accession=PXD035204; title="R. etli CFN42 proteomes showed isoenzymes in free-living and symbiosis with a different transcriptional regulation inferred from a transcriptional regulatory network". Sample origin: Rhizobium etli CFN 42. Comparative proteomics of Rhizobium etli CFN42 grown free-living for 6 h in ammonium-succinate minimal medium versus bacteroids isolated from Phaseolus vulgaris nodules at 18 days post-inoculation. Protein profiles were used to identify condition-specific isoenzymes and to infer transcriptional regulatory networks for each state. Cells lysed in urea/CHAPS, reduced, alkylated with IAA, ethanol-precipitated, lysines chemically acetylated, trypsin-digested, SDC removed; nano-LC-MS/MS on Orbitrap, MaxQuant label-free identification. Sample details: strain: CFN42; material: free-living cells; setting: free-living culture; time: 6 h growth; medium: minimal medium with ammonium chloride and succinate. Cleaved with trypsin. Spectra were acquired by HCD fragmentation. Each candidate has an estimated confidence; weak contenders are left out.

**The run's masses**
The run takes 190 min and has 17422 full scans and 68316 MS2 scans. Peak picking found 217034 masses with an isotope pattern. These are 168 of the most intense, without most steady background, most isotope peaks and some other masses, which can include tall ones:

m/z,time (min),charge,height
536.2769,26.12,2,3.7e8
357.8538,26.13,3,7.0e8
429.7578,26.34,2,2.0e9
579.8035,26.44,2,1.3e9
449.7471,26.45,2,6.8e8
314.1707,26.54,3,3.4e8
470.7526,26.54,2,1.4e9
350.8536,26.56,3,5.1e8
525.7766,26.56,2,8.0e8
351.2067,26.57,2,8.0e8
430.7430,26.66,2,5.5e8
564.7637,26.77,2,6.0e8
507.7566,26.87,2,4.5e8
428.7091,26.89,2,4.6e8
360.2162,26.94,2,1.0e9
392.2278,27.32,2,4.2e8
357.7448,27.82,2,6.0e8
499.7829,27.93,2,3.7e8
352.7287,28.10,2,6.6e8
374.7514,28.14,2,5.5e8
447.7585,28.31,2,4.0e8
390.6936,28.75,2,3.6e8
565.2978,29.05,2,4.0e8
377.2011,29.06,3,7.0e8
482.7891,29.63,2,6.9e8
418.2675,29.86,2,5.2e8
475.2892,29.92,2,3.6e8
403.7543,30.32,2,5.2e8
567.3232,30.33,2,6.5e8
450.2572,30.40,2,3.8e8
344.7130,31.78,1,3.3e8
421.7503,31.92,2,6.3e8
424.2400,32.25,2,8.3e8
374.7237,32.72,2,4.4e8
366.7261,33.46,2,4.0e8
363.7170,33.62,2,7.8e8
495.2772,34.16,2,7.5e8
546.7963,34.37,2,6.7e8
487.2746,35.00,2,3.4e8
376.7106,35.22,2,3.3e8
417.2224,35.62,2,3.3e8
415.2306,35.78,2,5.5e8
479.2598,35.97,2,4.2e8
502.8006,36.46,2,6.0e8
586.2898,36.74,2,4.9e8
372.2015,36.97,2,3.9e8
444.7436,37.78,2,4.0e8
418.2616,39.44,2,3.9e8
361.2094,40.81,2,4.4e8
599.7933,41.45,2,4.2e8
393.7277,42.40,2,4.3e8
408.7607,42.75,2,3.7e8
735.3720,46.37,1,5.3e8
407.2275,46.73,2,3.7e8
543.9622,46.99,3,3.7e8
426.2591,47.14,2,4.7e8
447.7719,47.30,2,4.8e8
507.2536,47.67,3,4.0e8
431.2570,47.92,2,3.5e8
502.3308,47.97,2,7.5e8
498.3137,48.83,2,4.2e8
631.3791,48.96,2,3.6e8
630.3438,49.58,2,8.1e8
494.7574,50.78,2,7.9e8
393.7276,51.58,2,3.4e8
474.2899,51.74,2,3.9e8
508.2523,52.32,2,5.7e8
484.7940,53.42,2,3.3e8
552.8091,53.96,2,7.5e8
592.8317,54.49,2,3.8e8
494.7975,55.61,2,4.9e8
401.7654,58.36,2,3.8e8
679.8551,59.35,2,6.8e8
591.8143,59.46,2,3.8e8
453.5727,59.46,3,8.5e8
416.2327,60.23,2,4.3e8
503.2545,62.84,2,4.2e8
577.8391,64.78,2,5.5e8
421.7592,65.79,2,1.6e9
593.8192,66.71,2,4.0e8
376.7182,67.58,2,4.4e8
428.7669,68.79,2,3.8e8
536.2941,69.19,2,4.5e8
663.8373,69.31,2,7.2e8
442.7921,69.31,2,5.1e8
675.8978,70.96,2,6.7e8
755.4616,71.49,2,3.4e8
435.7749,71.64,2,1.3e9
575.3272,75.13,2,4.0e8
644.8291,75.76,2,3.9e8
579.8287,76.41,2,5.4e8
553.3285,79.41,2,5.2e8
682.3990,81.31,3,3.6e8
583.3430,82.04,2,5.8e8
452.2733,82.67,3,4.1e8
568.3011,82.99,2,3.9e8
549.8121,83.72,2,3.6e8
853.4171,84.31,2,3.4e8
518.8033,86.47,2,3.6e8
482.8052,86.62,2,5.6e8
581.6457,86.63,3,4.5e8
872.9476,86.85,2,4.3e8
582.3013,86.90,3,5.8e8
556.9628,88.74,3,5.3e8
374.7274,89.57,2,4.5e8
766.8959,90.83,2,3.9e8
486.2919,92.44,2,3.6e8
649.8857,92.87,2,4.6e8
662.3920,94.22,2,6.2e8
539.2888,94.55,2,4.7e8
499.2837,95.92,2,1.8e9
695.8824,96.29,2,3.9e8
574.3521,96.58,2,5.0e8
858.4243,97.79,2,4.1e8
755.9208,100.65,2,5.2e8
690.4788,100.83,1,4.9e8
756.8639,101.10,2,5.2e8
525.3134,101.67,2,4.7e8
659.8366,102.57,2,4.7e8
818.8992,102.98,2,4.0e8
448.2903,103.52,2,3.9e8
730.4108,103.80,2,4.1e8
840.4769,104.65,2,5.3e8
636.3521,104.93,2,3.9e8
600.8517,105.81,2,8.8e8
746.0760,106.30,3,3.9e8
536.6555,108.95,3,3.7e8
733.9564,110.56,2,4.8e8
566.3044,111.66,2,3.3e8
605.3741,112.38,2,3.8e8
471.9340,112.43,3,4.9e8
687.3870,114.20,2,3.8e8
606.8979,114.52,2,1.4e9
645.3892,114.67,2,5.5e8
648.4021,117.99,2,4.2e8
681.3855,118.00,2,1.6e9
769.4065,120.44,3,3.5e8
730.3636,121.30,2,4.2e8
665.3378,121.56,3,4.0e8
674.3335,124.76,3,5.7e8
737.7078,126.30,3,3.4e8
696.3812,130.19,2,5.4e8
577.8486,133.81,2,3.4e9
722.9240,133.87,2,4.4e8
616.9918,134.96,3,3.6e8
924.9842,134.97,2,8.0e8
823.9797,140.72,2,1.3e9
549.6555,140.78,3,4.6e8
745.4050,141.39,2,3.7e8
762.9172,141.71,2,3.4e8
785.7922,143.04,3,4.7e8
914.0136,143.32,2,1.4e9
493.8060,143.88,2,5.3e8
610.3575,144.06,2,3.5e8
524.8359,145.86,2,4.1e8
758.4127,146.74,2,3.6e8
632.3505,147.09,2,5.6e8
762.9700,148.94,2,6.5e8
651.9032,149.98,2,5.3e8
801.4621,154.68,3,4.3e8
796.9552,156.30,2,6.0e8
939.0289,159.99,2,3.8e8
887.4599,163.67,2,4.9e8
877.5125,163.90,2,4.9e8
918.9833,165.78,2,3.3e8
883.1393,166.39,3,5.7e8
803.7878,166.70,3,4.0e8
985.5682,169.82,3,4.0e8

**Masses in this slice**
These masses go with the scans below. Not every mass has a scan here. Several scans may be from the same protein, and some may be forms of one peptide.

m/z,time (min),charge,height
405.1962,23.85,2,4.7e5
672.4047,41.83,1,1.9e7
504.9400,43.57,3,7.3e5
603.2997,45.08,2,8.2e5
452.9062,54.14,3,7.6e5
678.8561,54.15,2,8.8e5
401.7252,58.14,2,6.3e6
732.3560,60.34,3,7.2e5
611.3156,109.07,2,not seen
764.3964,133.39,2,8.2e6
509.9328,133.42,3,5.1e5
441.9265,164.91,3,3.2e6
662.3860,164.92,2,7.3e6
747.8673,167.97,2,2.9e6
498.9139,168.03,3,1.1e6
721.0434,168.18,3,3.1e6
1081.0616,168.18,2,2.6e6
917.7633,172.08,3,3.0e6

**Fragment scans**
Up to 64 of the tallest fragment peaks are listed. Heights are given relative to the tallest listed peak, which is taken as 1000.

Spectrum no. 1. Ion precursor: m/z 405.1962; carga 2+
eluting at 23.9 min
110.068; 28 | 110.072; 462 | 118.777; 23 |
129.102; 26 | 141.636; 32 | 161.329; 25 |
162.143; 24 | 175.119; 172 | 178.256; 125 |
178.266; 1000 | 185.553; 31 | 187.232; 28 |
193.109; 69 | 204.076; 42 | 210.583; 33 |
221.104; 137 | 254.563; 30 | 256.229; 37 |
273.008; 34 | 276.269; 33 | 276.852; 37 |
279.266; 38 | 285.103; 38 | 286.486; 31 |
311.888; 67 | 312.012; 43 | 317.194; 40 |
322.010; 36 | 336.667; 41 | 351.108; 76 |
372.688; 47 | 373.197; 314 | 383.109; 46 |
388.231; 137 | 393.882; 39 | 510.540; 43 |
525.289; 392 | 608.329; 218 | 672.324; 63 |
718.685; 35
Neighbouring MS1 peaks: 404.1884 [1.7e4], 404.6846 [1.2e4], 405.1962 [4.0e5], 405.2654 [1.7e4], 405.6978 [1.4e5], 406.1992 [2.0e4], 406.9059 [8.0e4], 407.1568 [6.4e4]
Possible peptides:
* HM[+15.9949]HAAAR: 99%
Peaks accounted for: 110.07 = imm(H), 525.29 = y5, 373.20 = p-64^2+, 608.33 = y6-64, 175.12 = y1, 221.10 = b2-64, 388.23 = y4, 672.32 = y6, 336.67 = y6^2+, 317.19 = y3, 285.10 = b2

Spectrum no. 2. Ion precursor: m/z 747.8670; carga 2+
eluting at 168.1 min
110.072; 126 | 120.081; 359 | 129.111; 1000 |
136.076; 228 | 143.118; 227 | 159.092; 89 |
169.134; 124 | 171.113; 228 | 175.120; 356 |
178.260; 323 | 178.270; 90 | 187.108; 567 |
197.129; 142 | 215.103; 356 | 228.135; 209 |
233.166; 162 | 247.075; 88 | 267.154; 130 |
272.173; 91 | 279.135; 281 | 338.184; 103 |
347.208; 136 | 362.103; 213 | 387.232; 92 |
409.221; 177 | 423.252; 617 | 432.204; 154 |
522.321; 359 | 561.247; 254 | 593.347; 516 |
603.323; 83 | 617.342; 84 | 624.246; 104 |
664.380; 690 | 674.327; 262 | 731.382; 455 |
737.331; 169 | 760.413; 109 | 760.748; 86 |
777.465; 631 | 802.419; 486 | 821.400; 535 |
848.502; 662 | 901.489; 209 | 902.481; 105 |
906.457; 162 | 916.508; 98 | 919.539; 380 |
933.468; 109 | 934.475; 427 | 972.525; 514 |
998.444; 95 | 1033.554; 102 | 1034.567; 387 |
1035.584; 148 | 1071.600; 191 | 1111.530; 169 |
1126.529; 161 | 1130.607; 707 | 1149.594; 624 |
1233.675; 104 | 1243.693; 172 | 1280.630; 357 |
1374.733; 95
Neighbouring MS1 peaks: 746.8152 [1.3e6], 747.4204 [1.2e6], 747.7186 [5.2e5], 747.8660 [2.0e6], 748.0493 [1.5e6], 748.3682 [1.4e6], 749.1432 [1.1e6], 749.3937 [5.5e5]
Possible peptides:
* DVMDDAALAALAYR: 99%
Peaks accounted for: 664.38 = y6, 848.50 = y8, 777.47 = y7, 1149.59 = y11, 187.11 = a2, 593.35 = y5, 1034.57 = y10, 919.54 = y9, 1280.63 = y12, 215.10 = b2, 175.12 = y1, 136.08 = imm(Y), 362.10 = internal-MDD, 409.22 = y3, 338.18 = y2

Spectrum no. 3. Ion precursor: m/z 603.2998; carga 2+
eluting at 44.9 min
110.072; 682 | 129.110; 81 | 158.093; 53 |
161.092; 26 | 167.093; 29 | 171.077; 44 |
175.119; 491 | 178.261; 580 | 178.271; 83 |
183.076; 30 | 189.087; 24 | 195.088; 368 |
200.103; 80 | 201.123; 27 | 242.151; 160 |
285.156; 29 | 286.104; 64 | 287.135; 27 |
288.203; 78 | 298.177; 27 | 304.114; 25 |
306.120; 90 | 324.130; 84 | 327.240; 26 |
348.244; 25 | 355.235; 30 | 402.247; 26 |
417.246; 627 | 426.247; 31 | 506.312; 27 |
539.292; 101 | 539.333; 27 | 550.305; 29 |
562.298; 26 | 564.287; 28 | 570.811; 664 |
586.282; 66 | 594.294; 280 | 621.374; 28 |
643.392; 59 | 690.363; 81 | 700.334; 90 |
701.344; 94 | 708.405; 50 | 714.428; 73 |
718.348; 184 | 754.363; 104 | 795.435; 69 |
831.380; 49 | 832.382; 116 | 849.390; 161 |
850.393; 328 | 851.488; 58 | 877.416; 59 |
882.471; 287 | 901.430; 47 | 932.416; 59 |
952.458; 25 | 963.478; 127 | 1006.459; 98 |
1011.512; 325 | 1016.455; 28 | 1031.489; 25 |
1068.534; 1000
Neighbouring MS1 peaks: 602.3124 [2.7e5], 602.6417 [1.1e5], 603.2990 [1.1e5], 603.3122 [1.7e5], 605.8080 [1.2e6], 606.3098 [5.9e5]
Possible peptides:
* HGESSSYLAVR: 99%
Peaks accounted for: 1068.53 = y10, 110.07 = imm(H), 175.12 = y1, 195.09 = b2, 1011.51 = y9, 882.47 = y8, 594.29 = p-18^2+, 306.12 = b3-18, 324.13 = b3, 795.44 = y7, 286.10 = internal-ESS-18, 932.42 = b9, 158.09 = y1-17, 708.41 = y6, 167.09 = a2, 621.37 = y5, 1031.49 = b10, 304.11 = internal-ESS

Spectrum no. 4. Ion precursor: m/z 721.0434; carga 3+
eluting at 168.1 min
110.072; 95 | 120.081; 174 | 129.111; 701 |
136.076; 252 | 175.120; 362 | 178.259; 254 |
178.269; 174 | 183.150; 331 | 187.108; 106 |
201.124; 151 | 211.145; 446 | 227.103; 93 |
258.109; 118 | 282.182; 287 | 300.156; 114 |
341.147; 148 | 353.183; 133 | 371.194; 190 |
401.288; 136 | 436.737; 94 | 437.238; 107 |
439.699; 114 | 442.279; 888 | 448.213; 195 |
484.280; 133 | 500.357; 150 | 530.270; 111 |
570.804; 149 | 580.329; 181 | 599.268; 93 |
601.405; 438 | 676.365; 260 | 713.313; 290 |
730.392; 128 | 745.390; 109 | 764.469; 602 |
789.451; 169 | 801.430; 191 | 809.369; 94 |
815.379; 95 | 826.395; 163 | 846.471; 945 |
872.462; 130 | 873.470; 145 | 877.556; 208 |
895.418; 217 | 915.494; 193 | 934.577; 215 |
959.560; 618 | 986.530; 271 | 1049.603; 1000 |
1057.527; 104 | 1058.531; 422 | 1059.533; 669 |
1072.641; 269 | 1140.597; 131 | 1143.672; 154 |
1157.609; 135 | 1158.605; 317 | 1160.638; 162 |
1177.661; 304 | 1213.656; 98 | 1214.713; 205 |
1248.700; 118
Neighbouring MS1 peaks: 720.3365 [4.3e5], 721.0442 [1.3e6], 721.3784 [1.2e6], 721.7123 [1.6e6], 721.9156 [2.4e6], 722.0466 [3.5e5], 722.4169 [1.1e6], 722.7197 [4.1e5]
Possible peptides:
* TPDVADNLSAQN[+0.9840]GLYTVLIR: 99%
Peaks accounted for: 1049.60 = y9, 764.47 = y6, 601.41 = y5, 175.12 = y1, 1177.66 = y10, 713.31 = b7, 136.08 = imm(Y), 895.42 = b9-18, 934.58 = y8, 877.56 = y7, 915.49 = y17-18^2+, 580.33 = y10-18^2+, 826.40 = b8, 1160.64 = y10-17, 500.36 = y4, 401.29 = y3, 1248.70 = y11, 809.37 = b8-17, 599.27 = b6

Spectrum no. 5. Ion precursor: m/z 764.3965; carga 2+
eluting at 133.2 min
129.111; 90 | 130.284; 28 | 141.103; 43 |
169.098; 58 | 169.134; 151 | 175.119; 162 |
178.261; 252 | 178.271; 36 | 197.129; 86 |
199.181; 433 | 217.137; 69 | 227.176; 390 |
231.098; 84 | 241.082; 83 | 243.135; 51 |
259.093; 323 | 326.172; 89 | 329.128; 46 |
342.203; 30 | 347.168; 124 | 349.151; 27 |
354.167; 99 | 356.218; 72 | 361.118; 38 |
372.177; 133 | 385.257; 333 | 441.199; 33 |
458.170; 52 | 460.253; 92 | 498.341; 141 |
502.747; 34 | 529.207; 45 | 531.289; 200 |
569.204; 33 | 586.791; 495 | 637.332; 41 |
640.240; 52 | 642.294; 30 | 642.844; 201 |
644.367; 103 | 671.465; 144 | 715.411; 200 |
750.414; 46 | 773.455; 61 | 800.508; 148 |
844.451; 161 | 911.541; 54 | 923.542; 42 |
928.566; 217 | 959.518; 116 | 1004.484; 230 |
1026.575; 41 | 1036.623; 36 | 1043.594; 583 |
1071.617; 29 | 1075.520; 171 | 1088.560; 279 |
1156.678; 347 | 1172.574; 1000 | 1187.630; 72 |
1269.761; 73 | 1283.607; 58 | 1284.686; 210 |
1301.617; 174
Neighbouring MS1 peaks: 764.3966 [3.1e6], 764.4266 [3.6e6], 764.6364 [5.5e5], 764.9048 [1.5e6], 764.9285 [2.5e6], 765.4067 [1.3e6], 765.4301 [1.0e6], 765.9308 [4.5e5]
Possible peptides:
* LLEPAC[+57.0215]EALALGDR: 99%
Peaks accounted for: 1172.57 = y11, 586.79 = y11^2+, 199.18 = a2, 227.18 = b2, 1004.48 = y9, 715.41 = y7, 531.29 = y5, 1301.62 = y12, 1075.52 = y10, 175.12 = y1, 844.45 = y8, 347.17 = y3, 460.25 = y4, 356.22 = b3, 169.10 = internal-PA, 1283.61 = y12-18, 458.17 = internal-EPAC[+57.0215], 243.14 = internal-LE, 329.13 = internal-PAC[+57.0215], 529.21 = internal-PAC[+57.0215]EA, 141.10 = internal-PA-28, 361.12 = internal-AC[+57.0215]E, 502.75 = y9^2+, 642.29 = internal-PAC[+57.0215]EAL

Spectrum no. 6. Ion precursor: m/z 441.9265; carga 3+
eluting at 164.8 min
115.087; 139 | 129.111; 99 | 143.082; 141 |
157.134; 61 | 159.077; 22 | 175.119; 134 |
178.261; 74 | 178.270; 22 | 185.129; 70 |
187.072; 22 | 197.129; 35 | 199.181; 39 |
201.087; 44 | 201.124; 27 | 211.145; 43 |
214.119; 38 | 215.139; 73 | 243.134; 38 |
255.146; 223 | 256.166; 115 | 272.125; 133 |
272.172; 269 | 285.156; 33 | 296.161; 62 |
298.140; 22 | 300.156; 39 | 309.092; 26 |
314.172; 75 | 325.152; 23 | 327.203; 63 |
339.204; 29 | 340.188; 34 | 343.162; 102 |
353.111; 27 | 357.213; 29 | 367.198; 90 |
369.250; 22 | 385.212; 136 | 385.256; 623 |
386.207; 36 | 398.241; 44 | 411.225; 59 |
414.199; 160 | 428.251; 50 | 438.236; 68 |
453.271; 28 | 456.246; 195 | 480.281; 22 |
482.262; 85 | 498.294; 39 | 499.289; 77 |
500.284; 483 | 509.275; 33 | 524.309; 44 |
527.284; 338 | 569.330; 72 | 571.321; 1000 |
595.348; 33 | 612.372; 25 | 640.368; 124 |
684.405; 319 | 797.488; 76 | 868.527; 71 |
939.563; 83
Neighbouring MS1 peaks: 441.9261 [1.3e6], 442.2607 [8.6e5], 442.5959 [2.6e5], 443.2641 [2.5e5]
Possible peptides:
* AAEIAALIADIPR: 99%
Peaks accounted for: 571.32 = y5, 385.26 = y3, 500.28 = y4, 527.28 = b6, 684.41 = y6, 272.17 = y2, 255.15 = y2-17, 456.25 = b5, 143.08 = b2, 115.09 = a2, 385.21 = b4, 175.12 = y1, 272.13 = b3, 640.37 = b7, 256.17 = internal-IAA, 367.20 = b4-18, 939.56 = y9, 499.29 = a6, 797.49 = y7, 314.17 = internal-AEI, 215.14 = internal-EI-28, 868.53 = y8, 185.13 = internal-IA, 438.24 = b5-18, 296.16 = internal-AEI-18, 157.13 = internal-IA-28, 428.25 = a5, 201.09 = internal-AE, 211.15 = internal-IP, 300.16 = internal-IAD, 243.13 = internal-EI, 509.28 = b6-18, 357.21 = a4, 612.37 = a7, 369.25 = internal-IAAL, 159.08 = internal-AD-28, 187.07 = internal-AD

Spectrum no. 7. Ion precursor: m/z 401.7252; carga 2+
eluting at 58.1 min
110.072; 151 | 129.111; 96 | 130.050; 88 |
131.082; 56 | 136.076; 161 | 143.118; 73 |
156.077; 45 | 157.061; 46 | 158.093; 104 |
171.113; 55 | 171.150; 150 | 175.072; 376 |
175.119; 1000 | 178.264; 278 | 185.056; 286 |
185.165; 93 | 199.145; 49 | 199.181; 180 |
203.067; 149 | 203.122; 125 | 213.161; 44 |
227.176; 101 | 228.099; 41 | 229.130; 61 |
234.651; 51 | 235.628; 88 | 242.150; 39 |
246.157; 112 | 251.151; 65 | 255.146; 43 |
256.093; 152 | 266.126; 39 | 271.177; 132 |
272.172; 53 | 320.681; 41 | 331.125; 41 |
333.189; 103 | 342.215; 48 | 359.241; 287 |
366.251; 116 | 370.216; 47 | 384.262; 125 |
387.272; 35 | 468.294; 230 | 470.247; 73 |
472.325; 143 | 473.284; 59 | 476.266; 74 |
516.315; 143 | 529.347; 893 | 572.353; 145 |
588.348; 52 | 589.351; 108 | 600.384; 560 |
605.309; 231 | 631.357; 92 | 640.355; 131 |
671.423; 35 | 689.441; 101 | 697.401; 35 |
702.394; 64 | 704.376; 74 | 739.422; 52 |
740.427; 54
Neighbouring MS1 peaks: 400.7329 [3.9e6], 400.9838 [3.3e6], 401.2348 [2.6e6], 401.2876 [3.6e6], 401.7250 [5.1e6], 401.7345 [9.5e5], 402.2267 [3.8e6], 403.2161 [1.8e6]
Possible peptides:
* DSAGLLAR: 99%
Peaks accounted for: 175.12 = y1, 529.35 = y5, 600.38 = y6, 175.07 = a2, 359.24 = y3, 185.06 = b2-18, 256.09 = b3-18, 203.07 = b2, 472.33 = y4, 246.16 = y2, 158.09 = y1-17, 143.12 = internal-GL-28, 229.13 = y2-17, 171.11 = internal-GL, 342.22 = y3-17, 331.13 = b4, 242.15 = internal-AGL
Probable second peptide in the scan: LLHQQGAIVGLHGTR (4+, m/z 400.73): 227.18 = b2, 333.19 = y3, 470.25 = y4, 640.36 = y6, 739.42 = y7

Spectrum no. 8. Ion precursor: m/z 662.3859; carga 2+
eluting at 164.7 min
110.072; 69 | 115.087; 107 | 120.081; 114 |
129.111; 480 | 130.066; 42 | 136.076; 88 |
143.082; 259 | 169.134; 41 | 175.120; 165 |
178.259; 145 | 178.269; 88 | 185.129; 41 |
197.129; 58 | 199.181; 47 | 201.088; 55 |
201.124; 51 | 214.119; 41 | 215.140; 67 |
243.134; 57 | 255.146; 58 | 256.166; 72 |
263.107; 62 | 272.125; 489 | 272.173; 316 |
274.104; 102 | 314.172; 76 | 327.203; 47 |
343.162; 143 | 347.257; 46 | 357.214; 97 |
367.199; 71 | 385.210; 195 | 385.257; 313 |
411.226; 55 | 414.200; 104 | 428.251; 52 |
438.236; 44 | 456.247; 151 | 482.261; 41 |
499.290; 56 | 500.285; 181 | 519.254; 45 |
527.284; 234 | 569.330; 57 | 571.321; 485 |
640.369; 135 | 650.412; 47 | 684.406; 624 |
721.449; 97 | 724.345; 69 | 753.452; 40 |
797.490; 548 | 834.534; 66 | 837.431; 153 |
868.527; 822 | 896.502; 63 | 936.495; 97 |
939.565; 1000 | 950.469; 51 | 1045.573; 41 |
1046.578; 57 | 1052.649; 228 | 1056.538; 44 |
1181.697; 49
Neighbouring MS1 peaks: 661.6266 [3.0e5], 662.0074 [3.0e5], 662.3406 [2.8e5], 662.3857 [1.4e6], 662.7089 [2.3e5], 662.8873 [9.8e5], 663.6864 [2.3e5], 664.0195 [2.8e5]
Same neutral mass as scan 6, at another charge and at about the same time. Shared peaks include scan 6's y2, y3, y4, y5, y6, y7, y8 and y9.
Possible peptides:
* AAEIAALIADIPR: 99%
Peaks accounted for: 939.57 = y9, 868.53 = y8, 684.41 = y6, 797.49 = y7, 272.13 = b3, 571.32 = y5, 272.17 = y2, 385.26 = y3, 143.08 = b2, 527.28 = b6, 1052.65 = y10, 385.21 = b4, 500.29 = y4, 175.12 = y1, 456.25 = b5, 640.37 = b7, 115.09 = a2, 357.21 = a4, 314.17 = internal-AEI, 256.17 = internal-IAA, 367.20 = b4-18, 215.14 = internal-EI-28, 255.15 = y2-17, 243.13 = internal-EI, 499.29 = a6, 201.09 = internal-AE, 428.25 = a5, 1181.70 = y11, 438.24 = b5-18, 185.13 = internal-IA, 753.45 = b8

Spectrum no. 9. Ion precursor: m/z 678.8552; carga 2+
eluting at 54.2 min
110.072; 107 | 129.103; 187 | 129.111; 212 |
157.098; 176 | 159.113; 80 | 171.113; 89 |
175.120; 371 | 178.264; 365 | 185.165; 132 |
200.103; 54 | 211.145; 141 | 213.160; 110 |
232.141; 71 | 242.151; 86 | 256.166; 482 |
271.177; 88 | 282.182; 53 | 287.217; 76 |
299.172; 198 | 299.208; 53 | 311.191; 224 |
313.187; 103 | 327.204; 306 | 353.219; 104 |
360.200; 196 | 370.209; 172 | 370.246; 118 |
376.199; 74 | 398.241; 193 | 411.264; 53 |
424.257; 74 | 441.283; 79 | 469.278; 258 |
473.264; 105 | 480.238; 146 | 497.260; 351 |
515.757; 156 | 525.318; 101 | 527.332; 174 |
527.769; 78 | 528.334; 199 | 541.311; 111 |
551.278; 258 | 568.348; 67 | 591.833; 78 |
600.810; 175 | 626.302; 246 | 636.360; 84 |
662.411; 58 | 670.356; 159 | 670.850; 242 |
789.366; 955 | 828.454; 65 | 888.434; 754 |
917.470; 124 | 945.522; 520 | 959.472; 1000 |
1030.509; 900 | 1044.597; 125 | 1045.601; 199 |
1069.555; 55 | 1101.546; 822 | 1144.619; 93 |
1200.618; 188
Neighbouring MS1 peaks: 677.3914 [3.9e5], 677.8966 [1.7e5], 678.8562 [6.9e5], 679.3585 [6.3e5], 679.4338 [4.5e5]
Possible peptides:
* GVVAAAVYEHGQR: 99%
Peaks accounted for: 959.47 = y8, 789.37 = y6, 1030.51 = y9, 1101.55 = y10, 888.43 = y7, 256.17 = b3, 175.12 = y1, 497.26 = y4, 327.20 = b4, 469.28 = b6, 551.28 = y10^2+, 626.30 = y5, 360.20 = y3, 398.24 = b5, 1200.62 = y11, 129.10 = a2, 157.10 = b2, 600.81 = y11^2+, 515.76 = y9^2+, 480.24 = y8^2+, 370.25 = a5, 110.07 = imm(H), 313.19 = internal-VAAA, 171.11 = internal-VA, 242.15 = internal-VAA, 441.28 = a6, 527.77 = b11^2+, 568.35 = b7, 299.21 = a4

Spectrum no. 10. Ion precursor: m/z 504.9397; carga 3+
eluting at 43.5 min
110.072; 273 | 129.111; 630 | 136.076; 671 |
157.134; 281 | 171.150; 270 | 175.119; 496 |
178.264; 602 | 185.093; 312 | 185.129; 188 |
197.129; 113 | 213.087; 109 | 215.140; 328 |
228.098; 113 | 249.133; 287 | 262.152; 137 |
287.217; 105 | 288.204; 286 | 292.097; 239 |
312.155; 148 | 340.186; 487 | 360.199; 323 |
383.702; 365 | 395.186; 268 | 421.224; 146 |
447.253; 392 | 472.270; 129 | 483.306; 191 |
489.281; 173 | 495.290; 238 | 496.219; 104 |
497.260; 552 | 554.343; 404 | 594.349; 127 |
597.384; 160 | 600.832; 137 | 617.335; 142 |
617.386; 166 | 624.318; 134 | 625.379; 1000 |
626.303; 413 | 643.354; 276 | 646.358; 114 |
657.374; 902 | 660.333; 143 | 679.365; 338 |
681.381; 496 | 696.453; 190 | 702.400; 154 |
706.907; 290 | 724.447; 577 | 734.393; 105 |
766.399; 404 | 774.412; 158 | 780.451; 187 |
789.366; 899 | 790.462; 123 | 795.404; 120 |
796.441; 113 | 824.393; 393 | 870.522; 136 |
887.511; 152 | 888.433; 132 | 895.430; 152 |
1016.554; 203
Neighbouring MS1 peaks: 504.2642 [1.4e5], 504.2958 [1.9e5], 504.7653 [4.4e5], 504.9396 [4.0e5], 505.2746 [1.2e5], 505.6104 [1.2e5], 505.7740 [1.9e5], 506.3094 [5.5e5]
Relative to scan 9, the neutral mass is about 156.10 Da heavier. Recurring here: scan 9's y1, y3, y4, y5, y6 and y7. Shifted by that mass: scan 9's b4 to 483.31 (b5 here), b5 to 554.34 (b6 here), b6 to 625.38 (b7 here), b7 to 724.45 (b8 here).
Possible peptides:
* RGVVAAAVYEHGQR: 99%
Peaks accounted for: 625.38 = b7, 789.37 = y6, 136.08 = imm(Y), 724.45 = b8, 497.26 = y4, 175.12 = y1, 626.30 = y5, 554.34 = b6, 360.20 = y3, 249.13 = y4^2+, 110.07 = imm(H), 395.19 = y6^2+, 1016.55 = b10, 483.31 = b5, 696.45 = a8, 597.38 = a7, 887.51 = b9, 888.43 = y7

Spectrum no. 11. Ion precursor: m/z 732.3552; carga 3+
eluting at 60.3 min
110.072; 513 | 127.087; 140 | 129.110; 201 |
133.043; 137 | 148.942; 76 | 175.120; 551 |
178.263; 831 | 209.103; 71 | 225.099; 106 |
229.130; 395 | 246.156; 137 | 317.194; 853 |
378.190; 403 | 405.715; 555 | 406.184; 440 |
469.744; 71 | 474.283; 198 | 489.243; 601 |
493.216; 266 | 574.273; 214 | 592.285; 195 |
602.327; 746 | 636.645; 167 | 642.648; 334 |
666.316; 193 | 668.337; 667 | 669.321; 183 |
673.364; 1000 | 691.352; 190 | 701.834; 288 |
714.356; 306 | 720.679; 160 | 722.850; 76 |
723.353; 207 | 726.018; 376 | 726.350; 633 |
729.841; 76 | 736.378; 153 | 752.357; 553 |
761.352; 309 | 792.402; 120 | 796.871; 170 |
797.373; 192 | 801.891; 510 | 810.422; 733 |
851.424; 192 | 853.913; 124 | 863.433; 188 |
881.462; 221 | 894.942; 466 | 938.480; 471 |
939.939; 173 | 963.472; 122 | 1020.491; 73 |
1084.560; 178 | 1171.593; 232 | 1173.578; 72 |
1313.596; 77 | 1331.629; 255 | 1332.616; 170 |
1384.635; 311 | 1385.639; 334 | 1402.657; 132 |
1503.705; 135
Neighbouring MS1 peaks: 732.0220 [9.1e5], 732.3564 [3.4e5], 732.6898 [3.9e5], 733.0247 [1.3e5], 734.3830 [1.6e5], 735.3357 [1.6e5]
Possible peptides: not identified

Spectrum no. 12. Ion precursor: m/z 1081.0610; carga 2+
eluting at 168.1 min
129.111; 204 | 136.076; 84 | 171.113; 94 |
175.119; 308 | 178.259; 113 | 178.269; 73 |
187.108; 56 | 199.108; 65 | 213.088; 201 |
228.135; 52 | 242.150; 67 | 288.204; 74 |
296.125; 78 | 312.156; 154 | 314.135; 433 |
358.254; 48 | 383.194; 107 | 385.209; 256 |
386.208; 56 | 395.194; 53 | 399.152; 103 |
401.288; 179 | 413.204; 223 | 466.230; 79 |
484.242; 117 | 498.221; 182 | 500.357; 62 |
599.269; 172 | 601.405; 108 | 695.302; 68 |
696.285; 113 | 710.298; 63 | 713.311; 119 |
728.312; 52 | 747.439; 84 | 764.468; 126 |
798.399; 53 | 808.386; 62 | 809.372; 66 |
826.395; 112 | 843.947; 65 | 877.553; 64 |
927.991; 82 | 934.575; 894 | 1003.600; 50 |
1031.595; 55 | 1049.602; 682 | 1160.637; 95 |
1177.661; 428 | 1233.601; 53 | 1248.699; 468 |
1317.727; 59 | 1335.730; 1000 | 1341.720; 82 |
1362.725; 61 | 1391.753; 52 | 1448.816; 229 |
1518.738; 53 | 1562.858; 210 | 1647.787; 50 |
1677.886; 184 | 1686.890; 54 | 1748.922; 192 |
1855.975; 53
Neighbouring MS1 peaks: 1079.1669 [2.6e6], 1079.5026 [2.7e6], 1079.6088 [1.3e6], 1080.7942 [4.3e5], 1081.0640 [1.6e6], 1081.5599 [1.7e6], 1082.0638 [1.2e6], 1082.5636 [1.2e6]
Same neutral mass as scan 4, at another charge and at about the same time. Shared peaks include scan 4's y4, y5, y6, y7, y8, y9, y10 and y11.
Possible peptides:
* TPDVADNLSAQN[+0.9840]GLYTVLIR: 99%
Peaks accounted for: 1335.73 = y12, 934.58 = y8, 1049.60 = y9, 1248.70 = y11, 314.14 = b3, 1177.66 = y10, 175.12 = y1, 385.21 = a4, 1448.82 = y13, 413.20 = b4, 1562.86 = y14, 213.09 = internal-PD, 1748.92 = y16, 1677.89 = y15, 498.22 = internal-PDVAD, 401.29 = y3, 599.27 = b6, 312.16 = internal-PDV, 764.47 = y6, 713.31 = b7, 484.24 = b5, 696.29 = b7-17, 826.40 = b8, 601.41 = y5, 383.19 = internal-PDVA, 1160.64 = y10-17, 171.11 = a2, 136.08 = imm(Y), 747.44 = y6-17, 466.23 = b5-18, 296.13 = b3-18, 288.20 = y2, 695.30 = b7-18, 809.37 = b8-17, 199.11 = b2, 877.55 = y7, 500.36 = y4, 808.39 = b8-18, 1317.73 = y12-18, 386.21 = internal-NLSA, 1031.60 = y9-18, 395.19 = b4-18, 798.40 = a8, 228.14 = internal-NL

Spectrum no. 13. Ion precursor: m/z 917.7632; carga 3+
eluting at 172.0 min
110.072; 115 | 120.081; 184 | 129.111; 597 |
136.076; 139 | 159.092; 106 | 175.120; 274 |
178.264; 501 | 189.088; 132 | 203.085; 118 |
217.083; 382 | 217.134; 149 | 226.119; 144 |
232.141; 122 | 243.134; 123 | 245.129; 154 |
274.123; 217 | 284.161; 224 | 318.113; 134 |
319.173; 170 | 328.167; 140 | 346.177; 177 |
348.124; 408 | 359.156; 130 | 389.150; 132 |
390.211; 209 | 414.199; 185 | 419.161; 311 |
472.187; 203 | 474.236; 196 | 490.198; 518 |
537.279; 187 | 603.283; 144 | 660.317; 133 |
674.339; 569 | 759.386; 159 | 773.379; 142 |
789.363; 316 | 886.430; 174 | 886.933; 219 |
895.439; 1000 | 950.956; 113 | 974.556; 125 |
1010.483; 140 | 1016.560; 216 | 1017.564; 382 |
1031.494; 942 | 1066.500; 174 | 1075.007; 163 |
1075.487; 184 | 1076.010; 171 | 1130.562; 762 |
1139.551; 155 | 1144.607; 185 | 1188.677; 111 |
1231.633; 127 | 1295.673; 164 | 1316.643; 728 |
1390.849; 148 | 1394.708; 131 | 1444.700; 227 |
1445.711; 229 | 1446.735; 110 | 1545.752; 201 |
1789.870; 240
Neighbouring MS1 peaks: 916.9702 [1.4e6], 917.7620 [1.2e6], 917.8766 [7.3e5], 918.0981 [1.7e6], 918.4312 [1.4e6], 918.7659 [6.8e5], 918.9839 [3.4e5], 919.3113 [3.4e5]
Possible peptides:
* TDMAAIETEPFTQWVIEDHFASGR: 99%
Peaks accounted for: 895.44 = y15^2+, 1031.49 = y9, 1130.56 = y10, 1316.64 = y11, 674.34 = y6, 490.20 = b5, 348.12 = b3, 217.08 = b2, 789.36 = y7, 419.16 = b4, 175.12 = y1, 1789.87 = y15, 1445.71 = y12 isotope, 1444.70 = y12, 886.93 = y15-17^2+, 274.12 = internal-MAA, 390.21 = y4, 472.19 = b5-18, 1545.75 = y13, 474.24 = internal-PFTQ, 537.28 = y5, 120.08 = imm(F), 346.18 = internal-PFT, 1066.50 = y18-17^2+, 886.43 = y15-18^2+, 319.17 = y3, 1075.01 = y18^2+, 759.39 = internal-PFTQWV, 245.13 = internal-PF, 217.13 = internal-PF-28, 603.28 = b6, 773.38 = y13^2+, 1010.48 = y17^2+, 328.17 = internal-PFT-18, 318.11 = internal-DMA, 660.32 = internal-PFTQW, 189.09 = a2, 389.15 = internal-DMAA, 243.13 = internal-IE, 232.14 = y2, 203.09 = internal-MA, 110.07 = imm(H), 950.96 = y16-18^2+, 159.09 = imm(W)

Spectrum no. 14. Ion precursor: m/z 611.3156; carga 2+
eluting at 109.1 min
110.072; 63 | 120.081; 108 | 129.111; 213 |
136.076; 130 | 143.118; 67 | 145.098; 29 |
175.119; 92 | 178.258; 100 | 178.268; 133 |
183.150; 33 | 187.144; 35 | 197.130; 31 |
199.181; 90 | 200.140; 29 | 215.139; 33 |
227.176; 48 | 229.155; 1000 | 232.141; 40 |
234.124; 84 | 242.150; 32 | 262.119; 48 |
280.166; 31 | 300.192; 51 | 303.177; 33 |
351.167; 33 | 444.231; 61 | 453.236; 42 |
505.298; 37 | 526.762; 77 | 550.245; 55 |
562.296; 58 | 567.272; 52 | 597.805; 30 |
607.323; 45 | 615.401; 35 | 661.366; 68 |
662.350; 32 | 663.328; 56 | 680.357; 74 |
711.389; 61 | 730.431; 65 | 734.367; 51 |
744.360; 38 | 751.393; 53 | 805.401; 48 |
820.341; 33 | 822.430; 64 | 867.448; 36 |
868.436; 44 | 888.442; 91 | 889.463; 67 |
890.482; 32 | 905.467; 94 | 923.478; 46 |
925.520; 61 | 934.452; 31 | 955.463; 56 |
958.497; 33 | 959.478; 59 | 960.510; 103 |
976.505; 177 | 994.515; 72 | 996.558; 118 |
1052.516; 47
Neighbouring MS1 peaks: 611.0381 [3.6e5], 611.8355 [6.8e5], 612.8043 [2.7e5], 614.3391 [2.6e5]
Possible peptides:
* NFADLVTANTR: 90%
Peaks accounted for: 120.08 = imm(F), 960.51 = y9, 175.12 = y1, 234.12 = a2, 661.37 = y6, 562.30 = y5, 262.12 = b2, 744.36 = b7-17

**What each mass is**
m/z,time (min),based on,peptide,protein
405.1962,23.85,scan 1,HM[+15.9949]HAAAR,uxuB
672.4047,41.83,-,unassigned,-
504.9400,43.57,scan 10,RGVVAAAVYEHGQR,Magnesium transporter CorA-like protein (A0AAN1ENF3)
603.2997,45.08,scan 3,HGESSSYLAVR,Magnesium transporter CorA-like protein (A0AAN1ENF3)
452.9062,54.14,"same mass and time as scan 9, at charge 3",GVVAAAVYEHGQR,Magnesium transporter CorA-like protein (A0AAN1ENF3)
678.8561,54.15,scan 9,GVVAAAVYEHGQR,Magnesium transporter CorA-like protein (A0AAN1ENF3)
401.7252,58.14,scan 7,DSAGLLAR,uxuB
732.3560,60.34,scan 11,unassigned,-
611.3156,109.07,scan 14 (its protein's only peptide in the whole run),NFADLVTANTR,Sensory box/GGDEF family protein (Q2K5U3) (rests on one peptide)
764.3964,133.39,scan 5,LLEPAC[+57.0215]EALALGDR,uxuB
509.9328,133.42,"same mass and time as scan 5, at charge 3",LLEPAC[+57.0215]EALALGDR,uxuB
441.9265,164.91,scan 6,AAEIAALIADIPR,uxuB
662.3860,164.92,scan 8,AAEIAALIADIPR,uxuB
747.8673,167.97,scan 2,DVMDDAALAALAYR,uxuB
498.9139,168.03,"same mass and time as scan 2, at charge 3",DVMDDAALAALAYR,uxuB
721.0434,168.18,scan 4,TPDVADNLSAQN[+0.9840]GLYTVLIR,uxuB
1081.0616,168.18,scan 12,TPDVADNLSAQN[+0.9840]GLYTVLIR,uxuB
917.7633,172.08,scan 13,TDMAAIETEPFTQWVIEDHFASGR,uxuB

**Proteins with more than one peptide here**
- Scans 1, 2, 4, 5, 6, 7, 8, 12 and 13: 7 peptides of D-mannonate oxidoreductase protein (uxuB, Q2KE21). These scans cover residues 66-85, 107-114, 247-270, 317-337, 382-395 and 427-439 of its 485 residues.
- Scans 3, 9 and 10: 3 peptides of Magnesium transporter CorA-like protein (NXC12_PE00410, A0AAN1ENF3). These scans cover residues 26-39 and 137-147 of its 347 residues.